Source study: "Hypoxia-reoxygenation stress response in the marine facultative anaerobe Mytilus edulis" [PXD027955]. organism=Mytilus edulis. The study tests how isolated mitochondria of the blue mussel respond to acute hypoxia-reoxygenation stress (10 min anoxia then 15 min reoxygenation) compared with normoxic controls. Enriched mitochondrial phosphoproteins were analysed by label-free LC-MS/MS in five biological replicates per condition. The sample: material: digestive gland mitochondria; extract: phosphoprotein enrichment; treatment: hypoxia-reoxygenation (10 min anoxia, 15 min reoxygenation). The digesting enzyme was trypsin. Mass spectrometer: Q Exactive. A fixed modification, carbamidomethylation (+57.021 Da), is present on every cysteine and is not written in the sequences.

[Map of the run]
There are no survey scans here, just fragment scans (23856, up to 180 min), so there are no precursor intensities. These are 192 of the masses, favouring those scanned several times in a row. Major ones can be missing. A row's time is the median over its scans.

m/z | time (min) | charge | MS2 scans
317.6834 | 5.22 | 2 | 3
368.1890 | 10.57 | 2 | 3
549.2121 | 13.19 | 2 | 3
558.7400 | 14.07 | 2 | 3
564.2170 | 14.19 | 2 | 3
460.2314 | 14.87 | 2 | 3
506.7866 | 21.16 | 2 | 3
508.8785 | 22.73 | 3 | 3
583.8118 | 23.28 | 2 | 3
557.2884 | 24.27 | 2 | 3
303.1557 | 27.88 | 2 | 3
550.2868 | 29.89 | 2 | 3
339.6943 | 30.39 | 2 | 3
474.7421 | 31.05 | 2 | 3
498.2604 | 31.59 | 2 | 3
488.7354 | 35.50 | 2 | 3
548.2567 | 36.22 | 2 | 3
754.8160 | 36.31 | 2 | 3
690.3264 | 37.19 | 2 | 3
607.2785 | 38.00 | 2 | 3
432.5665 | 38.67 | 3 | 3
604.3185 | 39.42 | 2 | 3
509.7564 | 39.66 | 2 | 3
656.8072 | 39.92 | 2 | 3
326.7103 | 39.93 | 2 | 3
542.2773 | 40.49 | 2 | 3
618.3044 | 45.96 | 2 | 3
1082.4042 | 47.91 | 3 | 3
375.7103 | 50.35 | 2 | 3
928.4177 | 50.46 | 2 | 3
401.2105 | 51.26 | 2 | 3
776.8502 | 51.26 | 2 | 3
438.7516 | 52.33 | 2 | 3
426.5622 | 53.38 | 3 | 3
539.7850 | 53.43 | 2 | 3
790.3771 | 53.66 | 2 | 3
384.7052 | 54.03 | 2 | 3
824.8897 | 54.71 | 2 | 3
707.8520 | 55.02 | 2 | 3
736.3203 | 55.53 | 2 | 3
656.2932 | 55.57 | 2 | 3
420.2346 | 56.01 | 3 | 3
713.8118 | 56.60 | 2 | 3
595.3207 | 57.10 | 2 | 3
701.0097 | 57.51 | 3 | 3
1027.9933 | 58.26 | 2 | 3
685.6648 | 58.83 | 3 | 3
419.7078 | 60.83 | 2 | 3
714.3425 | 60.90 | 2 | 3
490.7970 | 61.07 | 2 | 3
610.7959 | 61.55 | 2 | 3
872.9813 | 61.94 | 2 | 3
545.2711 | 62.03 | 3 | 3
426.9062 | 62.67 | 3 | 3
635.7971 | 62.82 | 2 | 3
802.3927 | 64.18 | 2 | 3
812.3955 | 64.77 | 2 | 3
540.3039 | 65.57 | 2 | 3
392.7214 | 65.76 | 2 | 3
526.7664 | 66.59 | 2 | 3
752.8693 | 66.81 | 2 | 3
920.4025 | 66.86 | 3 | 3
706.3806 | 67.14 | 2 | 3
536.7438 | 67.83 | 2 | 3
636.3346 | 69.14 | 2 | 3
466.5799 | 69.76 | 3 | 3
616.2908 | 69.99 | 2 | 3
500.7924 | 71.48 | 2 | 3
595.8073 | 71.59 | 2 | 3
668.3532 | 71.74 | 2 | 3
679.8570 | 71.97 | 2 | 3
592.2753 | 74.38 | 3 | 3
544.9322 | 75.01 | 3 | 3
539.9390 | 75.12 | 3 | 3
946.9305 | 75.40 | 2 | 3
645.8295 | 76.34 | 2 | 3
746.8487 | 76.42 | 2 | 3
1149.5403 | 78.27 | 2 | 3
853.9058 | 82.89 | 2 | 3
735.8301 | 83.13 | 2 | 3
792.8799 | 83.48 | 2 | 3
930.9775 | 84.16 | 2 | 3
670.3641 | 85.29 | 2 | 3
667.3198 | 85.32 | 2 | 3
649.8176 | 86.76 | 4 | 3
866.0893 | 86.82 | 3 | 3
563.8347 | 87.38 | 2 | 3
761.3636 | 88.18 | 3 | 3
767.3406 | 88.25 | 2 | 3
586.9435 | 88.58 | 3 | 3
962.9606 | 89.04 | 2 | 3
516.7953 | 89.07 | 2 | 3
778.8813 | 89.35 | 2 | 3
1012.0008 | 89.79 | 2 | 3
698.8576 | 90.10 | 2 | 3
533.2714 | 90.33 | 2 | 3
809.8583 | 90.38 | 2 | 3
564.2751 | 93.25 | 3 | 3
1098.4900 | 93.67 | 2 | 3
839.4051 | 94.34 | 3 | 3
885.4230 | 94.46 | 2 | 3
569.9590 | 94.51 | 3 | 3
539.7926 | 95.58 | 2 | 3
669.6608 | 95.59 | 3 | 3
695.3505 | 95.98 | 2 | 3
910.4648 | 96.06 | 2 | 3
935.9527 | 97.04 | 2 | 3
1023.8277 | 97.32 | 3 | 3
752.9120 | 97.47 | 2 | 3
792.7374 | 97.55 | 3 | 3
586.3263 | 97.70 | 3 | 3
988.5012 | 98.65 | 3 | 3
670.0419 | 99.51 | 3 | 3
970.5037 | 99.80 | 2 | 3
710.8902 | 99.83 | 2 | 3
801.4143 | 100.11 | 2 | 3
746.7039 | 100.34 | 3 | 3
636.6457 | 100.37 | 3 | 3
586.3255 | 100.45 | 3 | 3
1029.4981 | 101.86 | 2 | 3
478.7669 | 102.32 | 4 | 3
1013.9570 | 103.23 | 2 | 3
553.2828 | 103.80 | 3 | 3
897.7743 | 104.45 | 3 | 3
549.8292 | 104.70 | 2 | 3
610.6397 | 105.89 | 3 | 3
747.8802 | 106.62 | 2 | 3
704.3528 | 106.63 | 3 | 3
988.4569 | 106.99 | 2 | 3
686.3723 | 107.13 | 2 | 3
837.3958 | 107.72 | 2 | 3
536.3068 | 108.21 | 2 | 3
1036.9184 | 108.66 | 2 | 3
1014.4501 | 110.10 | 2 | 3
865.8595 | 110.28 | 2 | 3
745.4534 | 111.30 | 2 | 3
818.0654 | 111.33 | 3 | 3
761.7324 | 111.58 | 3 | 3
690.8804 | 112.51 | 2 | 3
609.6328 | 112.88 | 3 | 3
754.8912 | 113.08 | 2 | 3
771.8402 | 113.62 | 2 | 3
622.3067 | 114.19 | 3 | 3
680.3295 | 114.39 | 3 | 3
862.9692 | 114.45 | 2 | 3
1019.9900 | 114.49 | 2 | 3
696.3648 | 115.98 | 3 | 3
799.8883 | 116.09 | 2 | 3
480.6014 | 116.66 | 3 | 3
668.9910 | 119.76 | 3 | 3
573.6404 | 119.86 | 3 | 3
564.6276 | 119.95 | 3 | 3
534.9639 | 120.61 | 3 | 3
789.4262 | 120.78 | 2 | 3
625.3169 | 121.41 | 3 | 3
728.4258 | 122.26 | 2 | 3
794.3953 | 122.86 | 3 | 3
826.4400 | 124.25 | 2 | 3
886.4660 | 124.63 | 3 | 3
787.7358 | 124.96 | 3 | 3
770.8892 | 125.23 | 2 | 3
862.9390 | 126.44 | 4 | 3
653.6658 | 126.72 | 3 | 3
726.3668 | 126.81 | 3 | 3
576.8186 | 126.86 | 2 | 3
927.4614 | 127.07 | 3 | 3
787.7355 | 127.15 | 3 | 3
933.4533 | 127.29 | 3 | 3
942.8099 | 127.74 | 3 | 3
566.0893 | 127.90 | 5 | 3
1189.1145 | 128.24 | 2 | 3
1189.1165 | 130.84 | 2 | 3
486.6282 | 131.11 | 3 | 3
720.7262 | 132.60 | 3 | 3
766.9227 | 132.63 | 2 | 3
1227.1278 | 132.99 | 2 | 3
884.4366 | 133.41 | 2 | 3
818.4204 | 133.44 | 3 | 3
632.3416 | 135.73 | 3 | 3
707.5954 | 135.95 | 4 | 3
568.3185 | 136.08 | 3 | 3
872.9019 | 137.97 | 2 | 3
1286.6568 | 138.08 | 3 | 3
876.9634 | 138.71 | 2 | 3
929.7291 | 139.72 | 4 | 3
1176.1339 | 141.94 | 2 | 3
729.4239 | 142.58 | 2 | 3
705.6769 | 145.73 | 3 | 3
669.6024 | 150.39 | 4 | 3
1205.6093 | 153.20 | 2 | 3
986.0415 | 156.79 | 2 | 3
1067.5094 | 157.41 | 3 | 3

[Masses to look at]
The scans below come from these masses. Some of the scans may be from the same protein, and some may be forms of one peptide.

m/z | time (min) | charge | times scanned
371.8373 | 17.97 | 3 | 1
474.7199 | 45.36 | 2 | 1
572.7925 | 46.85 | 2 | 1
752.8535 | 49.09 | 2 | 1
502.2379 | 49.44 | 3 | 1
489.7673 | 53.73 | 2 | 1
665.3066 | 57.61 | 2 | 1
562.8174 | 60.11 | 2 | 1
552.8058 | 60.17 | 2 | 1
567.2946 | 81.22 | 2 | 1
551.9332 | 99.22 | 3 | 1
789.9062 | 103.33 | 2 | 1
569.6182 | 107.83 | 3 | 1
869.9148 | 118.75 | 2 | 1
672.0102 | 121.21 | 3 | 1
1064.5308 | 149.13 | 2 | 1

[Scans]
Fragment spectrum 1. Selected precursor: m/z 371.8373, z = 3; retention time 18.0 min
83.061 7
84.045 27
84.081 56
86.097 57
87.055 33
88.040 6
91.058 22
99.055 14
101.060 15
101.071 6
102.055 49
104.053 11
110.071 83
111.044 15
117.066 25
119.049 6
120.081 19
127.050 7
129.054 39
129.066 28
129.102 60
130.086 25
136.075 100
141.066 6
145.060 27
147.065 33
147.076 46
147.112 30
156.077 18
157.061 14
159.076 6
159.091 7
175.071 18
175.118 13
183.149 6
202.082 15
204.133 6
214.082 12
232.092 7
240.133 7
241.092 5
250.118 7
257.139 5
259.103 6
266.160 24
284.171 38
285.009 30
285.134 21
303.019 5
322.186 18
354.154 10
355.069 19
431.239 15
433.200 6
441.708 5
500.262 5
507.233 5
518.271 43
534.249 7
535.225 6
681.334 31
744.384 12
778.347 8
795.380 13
Best hit: SSGSNYSFHK (confidence 99%)
Identified fragments:
147.112: y1
284.171: y2
431.239: y3
518.271: y4
681.334: y5
795.380: y6
441.708: y7^2+
175.071: b2
232.092: b3
129.102: y1-H2O
130.086: y1-NH3
266.160: y2-H2O
500.262: y4-H2O
778.347: y6-NH3
157.061: b2-H2O
214.082: b3-H2O
147.076: a2
241.092: internal-GSN-H2O
259.103: internal-GSN
535.225: internal-YSFH
84.081: K-NH3 immonium
87.055: N immonium
110.071: H immonium
120.081: F immonium
136.075: Y immonium

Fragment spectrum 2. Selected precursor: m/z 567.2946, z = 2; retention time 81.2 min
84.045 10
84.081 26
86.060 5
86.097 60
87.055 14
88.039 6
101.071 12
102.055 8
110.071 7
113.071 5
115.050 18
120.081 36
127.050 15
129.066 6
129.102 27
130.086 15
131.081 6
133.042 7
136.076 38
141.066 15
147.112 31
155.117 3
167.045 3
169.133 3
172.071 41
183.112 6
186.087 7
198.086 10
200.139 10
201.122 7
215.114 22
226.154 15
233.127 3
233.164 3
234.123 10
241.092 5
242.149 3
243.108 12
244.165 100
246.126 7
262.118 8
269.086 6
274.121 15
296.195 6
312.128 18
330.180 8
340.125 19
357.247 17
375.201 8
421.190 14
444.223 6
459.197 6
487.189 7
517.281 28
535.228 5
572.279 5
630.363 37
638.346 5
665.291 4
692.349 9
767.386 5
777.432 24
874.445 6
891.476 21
Best hit: GGGANFLCLPK (confidence 99%)
Identified fragments:
147.112: y1
244.165: y2
357.247: y3
517.281: y4
630.363: y5
777.432: y6
891.476: y7
115.050: b2
172.071: b3
243.108: b4
129.102: y1-H2O
130.086: y1-NH3
226.154: y2-H2O
874.445: y7-NH3
340.125: b5-NH3
487.189: b6-NH3
87.055: a2
215.114: a4
101.071: internal-GA-CO
129.066: internal-GA
186.087: internal-AN
234.123: internal-NF-CO
246.126: internal-LC-CO
262.118: internal-NF
274.121: internal-LC
375.201: internal-NFL
421.190: internal-FLC
84.081: K-NH3 immonium
86.097: L/I immonium
120.081: F immonium
133.042: C(cam) immonium

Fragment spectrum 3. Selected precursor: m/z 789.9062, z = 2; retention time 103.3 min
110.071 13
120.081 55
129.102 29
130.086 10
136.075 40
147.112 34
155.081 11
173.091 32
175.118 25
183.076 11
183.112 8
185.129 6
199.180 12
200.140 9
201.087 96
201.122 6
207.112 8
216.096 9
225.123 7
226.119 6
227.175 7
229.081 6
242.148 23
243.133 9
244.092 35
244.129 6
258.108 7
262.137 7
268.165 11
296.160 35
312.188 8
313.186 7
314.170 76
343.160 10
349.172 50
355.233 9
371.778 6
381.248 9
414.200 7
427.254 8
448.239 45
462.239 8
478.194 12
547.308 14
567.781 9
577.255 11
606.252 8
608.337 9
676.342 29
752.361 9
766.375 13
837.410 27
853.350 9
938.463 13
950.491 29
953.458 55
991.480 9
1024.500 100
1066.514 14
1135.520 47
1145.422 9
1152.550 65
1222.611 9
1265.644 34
Best hit: EALLQAYNEVVSDK (confidence 99%)
Identified fragments:
147.112: y1
262.137: y2
349.172: y3
448.239: y4
547.308: y5
676.342: y6
953.458: y8
1024.500: y9
1152.550: y10
1265.644: y11
201.087: b2
314.170: b3
427.254: b4
129.102: y1-H2O
130.086: y1-NH3
244.129: y2-H2O
1135.520: y10-NH3
567.781: y10-H2O^2+
183.076: b2-H2O
296.160: b3-H2O
608.337: b6-H2O
173.091: a2
185.129: internal-AL
199.180: internal-LL-CO
216.096: internal-NE-CO
227.175: internal-LL
242.148: internal-LQ
244.092: internal-NE
313.186: internal-LQA
343.160: internal-NEV
355.233: internal-LLQ
478.194: internal-AYNE
136.075: Y immonium

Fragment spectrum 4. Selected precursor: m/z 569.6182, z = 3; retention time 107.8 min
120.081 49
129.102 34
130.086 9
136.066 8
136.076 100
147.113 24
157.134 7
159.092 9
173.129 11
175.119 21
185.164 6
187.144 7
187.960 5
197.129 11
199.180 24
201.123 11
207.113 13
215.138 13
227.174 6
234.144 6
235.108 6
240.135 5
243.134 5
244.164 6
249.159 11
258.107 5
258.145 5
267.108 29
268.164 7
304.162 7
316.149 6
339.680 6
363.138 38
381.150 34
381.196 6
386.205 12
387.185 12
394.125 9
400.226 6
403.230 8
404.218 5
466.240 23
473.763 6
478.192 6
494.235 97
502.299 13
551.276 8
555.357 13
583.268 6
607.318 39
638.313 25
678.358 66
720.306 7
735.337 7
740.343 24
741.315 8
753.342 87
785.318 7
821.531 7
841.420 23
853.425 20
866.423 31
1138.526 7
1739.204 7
Best hit: HENIIAYIDSFQEK (confidence 99%)
Identified fragments:
147.113: y1
404.218: y3
551.276: y4
638.313: y5
753.342: y6
866.423: y7
267.108: b2
381.150: b3
494.235: b4
607.318: b5
304.162: b5^2+
678.358: b6
339.680: b6^2+
841.420: b7
129.102: y1-H2O
130.086: y1-NH3
258.145: y2-H2O
386.205: y3-H2O
387.185: y3-NH3
735.337: y6-H2O
363.138: b3-H2O
466.240: a4
199.180: internal-II-CO
207.113: internal-AY-CO
227.174: internal-II
235.108: internal-AY
258.107: internal-QE
316.149: internal-IDS
478.192: internal-DSFQ
120.081: F immonium
136.076: Y immonium

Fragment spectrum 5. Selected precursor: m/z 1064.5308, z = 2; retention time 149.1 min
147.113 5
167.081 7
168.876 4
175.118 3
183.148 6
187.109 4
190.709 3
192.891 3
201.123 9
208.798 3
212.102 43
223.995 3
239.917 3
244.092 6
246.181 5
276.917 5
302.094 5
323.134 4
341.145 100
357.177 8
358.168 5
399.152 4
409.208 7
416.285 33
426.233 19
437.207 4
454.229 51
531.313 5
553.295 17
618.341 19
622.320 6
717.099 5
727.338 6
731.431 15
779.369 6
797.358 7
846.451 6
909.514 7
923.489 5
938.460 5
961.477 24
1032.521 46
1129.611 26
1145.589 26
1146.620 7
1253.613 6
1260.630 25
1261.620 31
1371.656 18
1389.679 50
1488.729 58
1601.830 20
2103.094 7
Best hit: SVPNEIVEDIADDISDGIVK (confidence 90%)
Identified fragments:
147.113: y1
246.181: y2
416.285: y4
531.313: y5
618.341: y6
731.431: y7
846.451: y8
961.477: y9
1032.521: y10
1145.589: y11
1260.630: y12
1389.679: y13
1488.729: y14
1601.830: y15
187.109: b2
1371.656: y13-H2O
622.320: b6-H2O
201.123: internal-IS
212.102: internal-PN
244.092: internal-NE
323.134: internal-PNE-H2O
341.145: internal-PNE
357.177: internal-NEI
454.229: internal-PNEI
553.295: internal-PNEIV

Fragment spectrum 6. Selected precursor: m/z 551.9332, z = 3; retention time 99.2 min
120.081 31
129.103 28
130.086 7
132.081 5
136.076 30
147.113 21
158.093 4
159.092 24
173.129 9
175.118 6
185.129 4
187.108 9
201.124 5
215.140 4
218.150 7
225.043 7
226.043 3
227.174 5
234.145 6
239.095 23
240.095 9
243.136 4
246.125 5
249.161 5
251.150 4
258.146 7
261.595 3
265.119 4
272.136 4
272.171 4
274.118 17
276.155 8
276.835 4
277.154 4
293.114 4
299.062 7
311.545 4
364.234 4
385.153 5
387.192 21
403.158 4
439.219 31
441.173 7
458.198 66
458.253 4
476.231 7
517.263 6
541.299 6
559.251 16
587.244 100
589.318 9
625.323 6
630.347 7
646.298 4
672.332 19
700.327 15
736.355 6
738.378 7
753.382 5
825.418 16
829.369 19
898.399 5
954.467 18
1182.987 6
Best hit: RDADELESWIYEK (confidence 90%)
Identified fragments:
147.113: y1
276.155: y2
439.219: y3
738.378: y5
825.418: y6
954.467: y7
272.136: b2
458.198: b4
587.244: b5
700.327: b6
829.369: b7
129.103: y1-H2O
130.086: y1-NH3
258.146: y2-H2O
441.173: b4-NH3
898.399: b8-H2O
559.251: a5
672.332: a6
215.140: internal-EL-CO
243.136: internal-EL
246.125: internal-SW-CO
249.161: internal-IY-CO
265.119: internal-YE-CO
274.118: internal-SW
277.154: internal-IY
293.114: internal-YE
136.076: Y immonium
159.092: W immonium

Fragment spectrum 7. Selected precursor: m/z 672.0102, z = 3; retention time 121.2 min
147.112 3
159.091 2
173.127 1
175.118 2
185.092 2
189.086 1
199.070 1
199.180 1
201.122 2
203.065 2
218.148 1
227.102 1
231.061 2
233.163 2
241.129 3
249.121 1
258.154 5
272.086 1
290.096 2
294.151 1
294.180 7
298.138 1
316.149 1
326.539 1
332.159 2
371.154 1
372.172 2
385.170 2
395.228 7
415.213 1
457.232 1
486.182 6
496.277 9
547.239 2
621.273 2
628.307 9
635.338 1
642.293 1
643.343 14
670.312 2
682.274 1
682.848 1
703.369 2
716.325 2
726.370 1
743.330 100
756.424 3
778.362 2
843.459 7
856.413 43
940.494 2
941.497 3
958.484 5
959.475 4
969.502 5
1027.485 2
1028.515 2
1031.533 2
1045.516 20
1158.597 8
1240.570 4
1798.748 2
Best hit: TRPSADDILSDSLFTTFK (confidence 99%)
Identified fragments:
147.112: y1
294.180: y2
395.228: y3
496.277: y4
643.343: y5
756.424: y6
843.459: y7
958.484: y8
1045.516: y9
1158.597: y10
258.154: b2
628.307: b6
743.330: b7
372.172: b7^2+
856.413: b8
969.502: b9
241.129: b2-NH3
1240.570: b12-H2O
941.497: a9
173.127: internal-LS-CO
185.092: internal-PS
201.122: internal-LS
203.065: internal-SD
231.061: internal-DD
249.121: internal-FT
272.086: internal-SDS-H2O
290.096: internal-SDS
298.138: internal-LSD-H2O
316.149: internal-LSD
371.154: internal-PSAD
486.182: internal-PSADD

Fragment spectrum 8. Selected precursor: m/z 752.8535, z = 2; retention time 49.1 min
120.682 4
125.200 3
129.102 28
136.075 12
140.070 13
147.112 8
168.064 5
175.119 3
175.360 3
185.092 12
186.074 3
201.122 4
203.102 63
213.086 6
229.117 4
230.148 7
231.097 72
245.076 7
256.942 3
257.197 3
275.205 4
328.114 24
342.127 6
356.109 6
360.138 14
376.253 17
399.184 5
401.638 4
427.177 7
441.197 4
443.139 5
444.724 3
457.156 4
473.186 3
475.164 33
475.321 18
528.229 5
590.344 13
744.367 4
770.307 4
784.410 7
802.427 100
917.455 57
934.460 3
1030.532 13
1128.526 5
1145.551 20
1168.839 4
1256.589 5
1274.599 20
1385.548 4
Best hit: TEEDIDPDDVTKK (confidence 99%)
Identified fragments:
147.112: y1
275.205: y2
376.253: y3
475.321: y4
590.344: y5
802.427: y7
917.455: y8
1030.532: y9
1145.551: y10
1274.599: y11
231.097: b2
360.138: b3
475.164: b4
129.102: y1-H2O
257.197: y2-H2O
784.410: y7-H2O
1128.526: y10-NH3
1256.589: y11-H2O
213.086: b2-H2O
342.127: b3-H2O
457.156: b4-H2O
203.102: a2
201.122: internal-VT
229.117: internal-DI
230.148: internal-TK
245.076: internal-ED
328.114: internal-DPD
427.177: internal-PDDV
441.197: internal-DIDP
443.139: internal-DPDD
473.186: internal-EDID
528.229: internal-PDDVT

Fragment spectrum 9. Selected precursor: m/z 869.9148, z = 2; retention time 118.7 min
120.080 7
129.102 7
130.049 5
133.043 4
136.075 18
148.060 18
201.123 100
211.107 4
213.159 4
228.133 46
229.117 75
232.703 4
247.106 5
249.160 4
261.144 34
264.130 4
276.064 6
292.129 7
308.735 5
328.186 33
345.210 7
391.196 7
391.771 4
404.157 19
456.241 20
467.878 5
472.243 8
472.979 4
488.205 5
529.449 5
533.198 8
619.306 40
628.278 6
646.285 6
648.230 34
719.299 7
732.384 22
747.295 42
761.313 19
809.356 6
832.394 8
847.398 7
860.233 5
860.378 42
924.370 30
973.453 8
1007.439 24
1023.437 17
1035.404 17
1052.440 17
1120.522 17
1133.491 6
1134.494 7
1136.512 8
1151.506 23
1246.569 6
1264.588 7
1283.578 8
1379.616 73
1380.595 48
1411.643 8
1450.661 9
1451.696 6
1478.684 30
Best hit: DIVQYICDKEDVIE (confidence 99%)
Identified fragments:
148.060: y1
261.144: y2
847.398: y7
1120.522: y9
1283.578: y10
1411.643: y11
229.117: b2
328.186: b3
456.241: b4
619.306: b5
732.384: b6
1007.439: b8
1264.588: b10
1379.616: b11
1478.684: b12
130.049: y1-H2O
211.107: b2-H2O
1246.569: b10-H2O
201.123: a2
213.159: internal-IV
228.133: internal-VQ
276.064: internal-CD
292.129: internal-QY
391.196: internal-VQY
404.157: internal-CDK
533.198: internal-CDKE
133.043: C(cam) immonium
136.075: Y immonium

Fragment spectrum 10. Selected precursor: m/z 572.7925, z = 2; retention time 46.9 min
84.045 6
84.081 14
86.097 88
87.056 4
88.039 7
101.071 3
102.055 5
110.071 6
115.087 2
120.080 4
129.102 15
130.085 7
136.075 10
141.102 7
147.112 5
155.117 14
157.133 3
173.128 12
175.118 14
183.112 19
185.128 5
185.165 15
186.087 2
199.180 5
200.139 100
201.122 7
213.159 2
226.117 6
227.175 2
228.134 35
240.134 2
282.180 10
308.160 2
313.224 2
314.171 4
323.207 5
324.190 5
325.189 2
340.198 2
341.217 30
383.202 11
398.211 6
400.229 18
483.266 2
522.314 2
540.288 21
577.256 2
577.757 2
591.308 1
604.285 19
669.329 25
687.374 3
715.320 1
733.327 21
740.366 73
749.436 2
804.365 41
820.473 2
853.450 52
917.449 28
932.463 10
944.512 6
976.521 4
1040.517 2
Best hit: NLLAEGM[Oxidation]PQR (confidence 99%)
Identified fragments:
175.118: y1
400.229: y3
604.285: y5
733.327: y6
804.365: y7
917.449: y8
228.134: b2
341.217: b3
383.202: y3-NH3
483.266: y4-CH4SO
540.288: y5-CH4SO
669.329: y6-CH4SO
715.320: y6-H2O
740.366: y7-CH4SO
853.450: y8-CH4SO
323.207: b3-H2O
324.190: b3-NH3
87.056: a1
200.139: a2
313.224: a3
157.133: internal-LA-CO
185.128: internal-LA
199.180: internal-LL-CO
226.117: internal-PQ
227.175: internal-LL
314.171: internal-LAE
84.045: E-H2O immonium
86.097: L/I immonium
101.071: Q immonium
102.055: E immonium

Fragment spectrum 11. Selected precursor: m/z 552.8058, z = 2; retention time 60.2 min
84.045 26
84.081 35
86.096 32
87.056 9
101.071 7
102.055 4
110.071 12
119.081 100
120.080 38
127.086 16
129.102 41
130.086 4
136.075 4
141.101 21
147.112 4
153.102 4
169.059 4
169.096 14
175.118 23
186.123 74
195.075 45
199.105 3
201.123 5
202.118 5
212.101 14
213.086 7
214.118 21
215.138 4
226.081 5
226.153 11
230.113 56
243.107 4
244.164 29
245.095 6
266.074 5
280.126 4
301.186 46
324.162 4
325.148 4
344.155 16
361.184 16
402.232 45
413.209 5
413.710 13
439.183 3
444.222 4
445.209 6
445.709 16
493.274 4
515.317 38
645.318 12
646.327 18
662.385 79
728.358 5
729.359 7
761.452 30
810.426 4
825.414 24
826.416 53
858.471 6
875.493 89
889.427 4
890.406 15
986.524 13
Best hit: TQNVFLTGPK (confidence 99%)
Identified fragments:
147.112: y1
244.164: y2
301.186: y3
402.232: y4
515.317: y5
662.385: y6
761.452: y7
875.493: y8
230.113: b2
344.155: b3
129.102: y1-H2O
130.086: y1-NH3
226.153: y2-H2O
858.471: y8-NH3
986.524: y9-NH3
493.274: y9-H2O^2+
212.101: b2-H2O
213.086: b2-NH3
202.118: a2
186.123: internal-NV-CO
214.118: internal-NV
215.138: internal-LT
243.107: internal-QN
361.184: internal-NVF
84.045: Q-NH3 immonium
84.081: K-NH3 immonium
86.096: L/I immonium
87.056: N immonium
101.071: Q immonium
120.080: F immonium

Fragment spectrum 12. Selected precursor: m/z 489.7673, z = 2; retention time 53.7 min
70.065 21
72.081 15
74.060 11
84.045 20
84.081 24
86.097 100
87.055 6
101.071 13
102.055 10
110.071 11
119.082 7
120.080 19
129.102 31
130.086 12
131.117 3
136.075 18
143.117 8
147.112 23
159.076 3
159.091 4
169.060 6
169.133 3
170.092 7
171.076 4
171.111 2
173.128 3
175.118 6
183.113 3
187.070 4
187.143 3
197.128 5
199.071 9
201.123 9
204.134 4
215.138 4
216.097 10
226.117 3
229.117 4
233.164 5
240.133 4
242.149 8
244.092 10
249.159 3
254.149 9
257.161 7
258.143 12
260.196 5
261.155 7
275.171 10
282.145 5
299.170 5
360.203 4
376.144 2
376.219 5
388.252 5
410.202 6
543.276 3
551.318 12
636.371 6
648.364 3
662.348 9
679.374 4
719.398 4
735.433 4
Best hit: EGIQYLQK (confidence 98%)
Identified fragments:
147.112: y1
275.171: y2
388.252: y3
551.318: y4
679.374: y5
187.070: b2
129.102: y1-H2O
130.086: y1-NH3
257.161: y2-H2O
258.143: y2-NH3
662.348: y5-NH3
169.060: b2-H2O
282.145: b3-H2O
410.202: b4-H2O
102.055: a1
159.076: a2
299.170: internal-GIQ
84.045: E-H2O immonium
84.081: K-NH3 immonium
86.097: L/I immonium
101.071: Q immonium
136.075: Y immonium

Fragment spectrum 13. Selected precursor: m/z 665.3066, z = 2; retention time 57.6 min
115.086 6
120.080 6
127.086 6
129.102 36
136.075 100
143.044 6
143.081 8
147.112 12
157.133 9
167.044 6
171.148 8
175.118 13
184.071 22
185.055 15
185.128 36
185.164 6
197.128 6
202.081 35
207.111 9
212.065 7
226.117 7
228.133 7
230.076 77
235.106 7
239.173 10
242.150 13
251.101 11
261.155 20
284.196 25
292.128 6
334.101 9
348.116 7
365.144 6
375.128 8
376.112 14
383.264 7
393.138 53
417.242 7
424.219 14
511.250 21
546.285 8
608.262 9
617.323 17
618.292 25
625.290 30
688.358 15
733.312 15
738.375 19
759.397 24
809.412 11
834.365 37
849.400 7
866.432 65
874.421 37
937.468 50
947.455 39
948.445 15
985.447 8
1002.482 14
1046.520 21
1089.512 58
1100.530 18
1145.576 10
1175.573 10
Best hit: NDYAGAINSYNK (confidence 99%)
Identified fragments:
147.112: y1
261.155: y2
424.219: y3
511.250: y4
625.290: y5
738.375: y6
809.412: y7
866.432: y8
937.468: y9
1100.530: y10
230.076: b2
393.138: b3
129.102: y1-H2O
608.262: y5-NH3
849.400: y8-NH3
212.065: b2-H2O
375.128: b3-H2O
376.112: b3-NH3
202.081: a2
365.144: a3
157.133: internal-AI-CO
185.128: internal-AI
207.111: internal-YA-CO
228.133: internal-IN
235.106: internal-YA
251.101: internal-SY
292.128: internal-YAG
136.075: Y immonium
Apparently also in the isolation window: AAVSQDAAAELER, charge 2, m/z 665.83; its peaks: b2 143.081, y1 175.118, b3 242.150, y3 417.242, y4 546.285, y5 617.323, y6 688.358, y7 759.397, y8 874.421, y9 1002.482, y10 1089.512

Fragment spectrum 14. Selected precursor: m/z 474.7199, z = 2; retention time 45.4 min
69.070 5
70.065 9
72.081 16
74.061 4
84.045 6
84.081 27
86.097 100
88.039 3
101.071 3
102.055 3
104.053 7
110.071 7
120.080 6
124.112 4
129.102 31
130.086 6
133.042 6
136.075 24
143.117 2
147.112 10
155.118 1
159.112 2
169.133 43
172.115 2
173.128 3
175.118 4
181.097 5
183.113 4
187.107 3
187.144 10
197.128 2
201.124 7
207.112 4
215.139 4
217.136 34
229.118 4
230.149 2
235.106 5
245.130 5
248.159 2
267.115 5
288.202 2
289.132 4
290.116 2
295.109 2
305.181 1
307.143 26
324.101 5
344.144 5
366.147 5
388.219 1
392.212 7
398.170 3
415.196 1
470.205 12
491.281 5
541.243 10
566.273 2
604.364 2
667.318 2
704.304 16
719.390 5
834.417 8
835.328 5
Best hit: IMYAYCK (confidence 99%)
Identified fragments:
147.112: y1
307.143: y2
470.205: y3
541.243: y4
704.304: y5
245.130: b2
129.102: y1-H2O
130.086: y1-NH3
289.132: y2-H2O
290.116: y2-NH3
344.144: y5-NH3^2+
217.136: a2
207.112: internal-YA-CO
235.106: internal-YA
267.115: internal-MY-CO
295.109: internal-MY
324.101: internal-YC
366.147: internal-MYA
398.170: internal-YAY
84.081: K-NH3 immonium
86.097: L/I immonium
104.053: M immonium
133.042: C(cam) immonium
136.075: Y immonium

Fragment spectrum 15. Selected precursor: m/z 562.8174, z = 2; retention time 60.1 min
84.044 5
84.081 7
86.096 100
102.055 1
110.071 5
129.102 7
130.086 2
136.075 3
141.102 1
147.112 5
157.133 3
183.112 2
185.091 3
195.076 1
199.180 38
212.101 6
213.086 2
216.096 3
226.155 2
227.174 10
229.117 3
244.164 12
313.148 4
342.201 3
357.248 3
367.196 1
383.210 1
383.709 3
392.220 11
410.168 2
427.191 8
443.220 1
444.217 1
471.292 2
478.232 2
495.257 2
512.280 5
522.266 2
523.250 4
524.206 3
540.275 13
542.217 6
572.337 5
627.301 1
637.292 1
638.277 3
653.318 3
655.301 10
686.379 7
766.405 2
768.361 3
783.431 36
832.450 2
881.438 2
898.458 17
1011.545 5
Best hit: ILDPNTNLPK (confidence 99%)
Identified fragments:
147.112: y1
244.164: y2
357.248: y3
471.292: y4
572.337: y5
686.379: y6
783.431: y7
392.220: y7^2+
898.458: y8
1011.545: y9
227.174: b2
342.201: b3
129.102: y1-H2O
130.086: y1-NH3
226.155: y2-H2O
766.405: y7-NH3
383.210: y7-H2O^2+
383.709: y7-NH3^2+
881.438: y8-NH3
199.180: a2
185.091: internal-DP-CO
212.101: internal-PN
213.086: internal-DP
216.096: internal-NT
229.117: internal-LD
313.148: internal-PNT
427.191: internal-PNTN
443.220: internal-NTNL
540.275: internal-PNTNL
84.081: K-NH3 immonium
86.096: L/I immonium

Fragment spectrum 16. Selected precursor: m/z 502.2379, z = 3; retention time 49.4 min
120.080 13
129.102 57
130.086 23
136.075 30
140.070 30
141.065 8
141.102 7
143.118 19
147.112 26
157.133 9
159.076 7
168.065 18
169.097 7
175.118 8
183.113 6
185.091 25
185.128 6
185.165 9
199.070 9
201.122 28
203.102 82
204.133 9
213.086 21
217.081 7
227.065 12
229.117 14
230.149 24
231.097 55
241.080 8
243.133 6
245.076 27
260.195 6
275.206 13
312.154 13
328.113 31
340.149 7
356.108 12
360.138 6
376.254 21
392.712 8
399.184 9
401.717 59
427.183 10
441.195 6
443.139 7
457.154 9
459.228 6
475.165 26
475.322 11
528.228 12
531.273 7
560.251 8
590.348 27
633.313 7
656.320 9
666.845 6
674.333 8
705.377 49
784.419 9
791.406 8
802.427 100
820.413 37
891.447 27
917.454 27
Same neutral mass as scan 8, in a different charge state and at about the same time. Recurring here: scan 8's b4, y1, y2, y3, y4, y5, y7 and y8.
Best hit: TEEDIDPDDVTKK (confidence 99%)
Identified fragments:
147.112: y1
275.206: y2
376.254: y3
475.322: y4
590.348: y5
705.377: y6
802.427: y7
401.717: y7^2+
917.454: y8
459.228: y8^2+
231.097: b2
360.138: b3
475.165: b4
129.102: y1-H2O
130.086: y1-NH3
784.419: y7-H2O
392.712: y7-H2O^2+
213.086: b2-H2O
457.154: b4-H2O
203.102: a2
183.113: internal-VT-H2O
201.122: internal-VT
217.081: internal-ED-CO
227.065: internal-ED-H2O
229.117: internal-DI
230.149: internal-TK
245.076: internal-ED
328.113: internal-DPD
427.183: internal-PDDV
441.195: internal-DIDP
443.139: internal-DPDD
528.228: internal-PDDVT
656.320: internal-PDDVTK

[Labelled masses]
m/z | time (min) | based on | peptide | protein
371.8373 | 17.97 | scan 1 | SSGSNYSFHK | DBNL (A0A8S3VMV7)
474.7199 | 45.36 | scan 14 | IMYAYCK | DBNL (A0A8S3VMV7)
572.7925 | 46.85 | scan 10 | NLLAEGM[Oxidation]PQR | DBNL (A0A8S3VMV7)
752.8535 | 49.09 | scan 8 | TEEDIDPDDVTKK | DBNL (A0A8S3VMV7)
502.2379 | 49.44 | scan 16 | TEEDIDPDDVTKK | DBNL (A0A8S3VMV7)
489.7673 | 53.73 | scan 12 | EGIQYLQK | peptidylprolyl isomerase (A0A8S3QSY8)
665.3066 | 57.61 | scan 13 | NDYAGAINSYNK | peptidylprolyl isomerase (A0A8S3QSY8)
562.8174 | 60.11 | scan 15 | ILDPNTNLPK | DBNL (A0A8S3VMV7)
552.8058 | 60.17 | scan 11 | TQNVFLTGPK | non-specific serine/threonine protein kinase (A0A8S3R7B0)
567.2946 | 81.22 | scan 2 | GGGANFLCLPK | Short-chain collagen C4 (A0A8S3R8F5)
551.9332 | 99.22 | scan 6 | RDADELESWIYEK | SPTA (A0A8S3VJJ1)
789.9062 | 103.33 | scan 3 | EALLQAYNEVVSDK | DBNL (A0A8S3VMV7)
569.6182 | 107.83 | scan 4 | HENIIAYIDSFQEK | non-specific serine/threonine protein kinase (A0A8S3R7B0)
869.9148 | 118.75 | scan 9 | DIVQYICDKEDVIE | Acyl carrier protein (A0A8S3RL78)
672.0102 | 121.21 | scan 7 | TRPSADDILSDSLFTTFK | non-specific serine/threonine protein kinase (A0A8S3R7B0)
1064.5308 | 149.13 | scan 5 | SVPNEIVEDIADDISDGIVK | peptidylprolyl isomerase (A0A8S3QSY8)

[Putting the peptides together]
- Scans 1, 3, 8, 10, 14, 15 and 16: 6 peptides of DBNL (MEDL_67704, A0A8S3VMV7). These scans cover residues 10-23, 62-78, 152-164, 168-177 and 423-432 of its 548 residues.
- Scans 4, 7 and 11: 3 peptides of non-specific serine/threonine protein kinase (MEDL_17241, A0A8S3R7B0). These scans cover residues 67-80, 138-147 and 254-271 of its 465 residues.
- Scans 5, 12 and 13: 3 peptides of peptidylprolyl isomerase (MEDL_14787, A0A8S3QSY8). These scans cover residues 115-134, 381-392 and 469-476 of its 559 residues.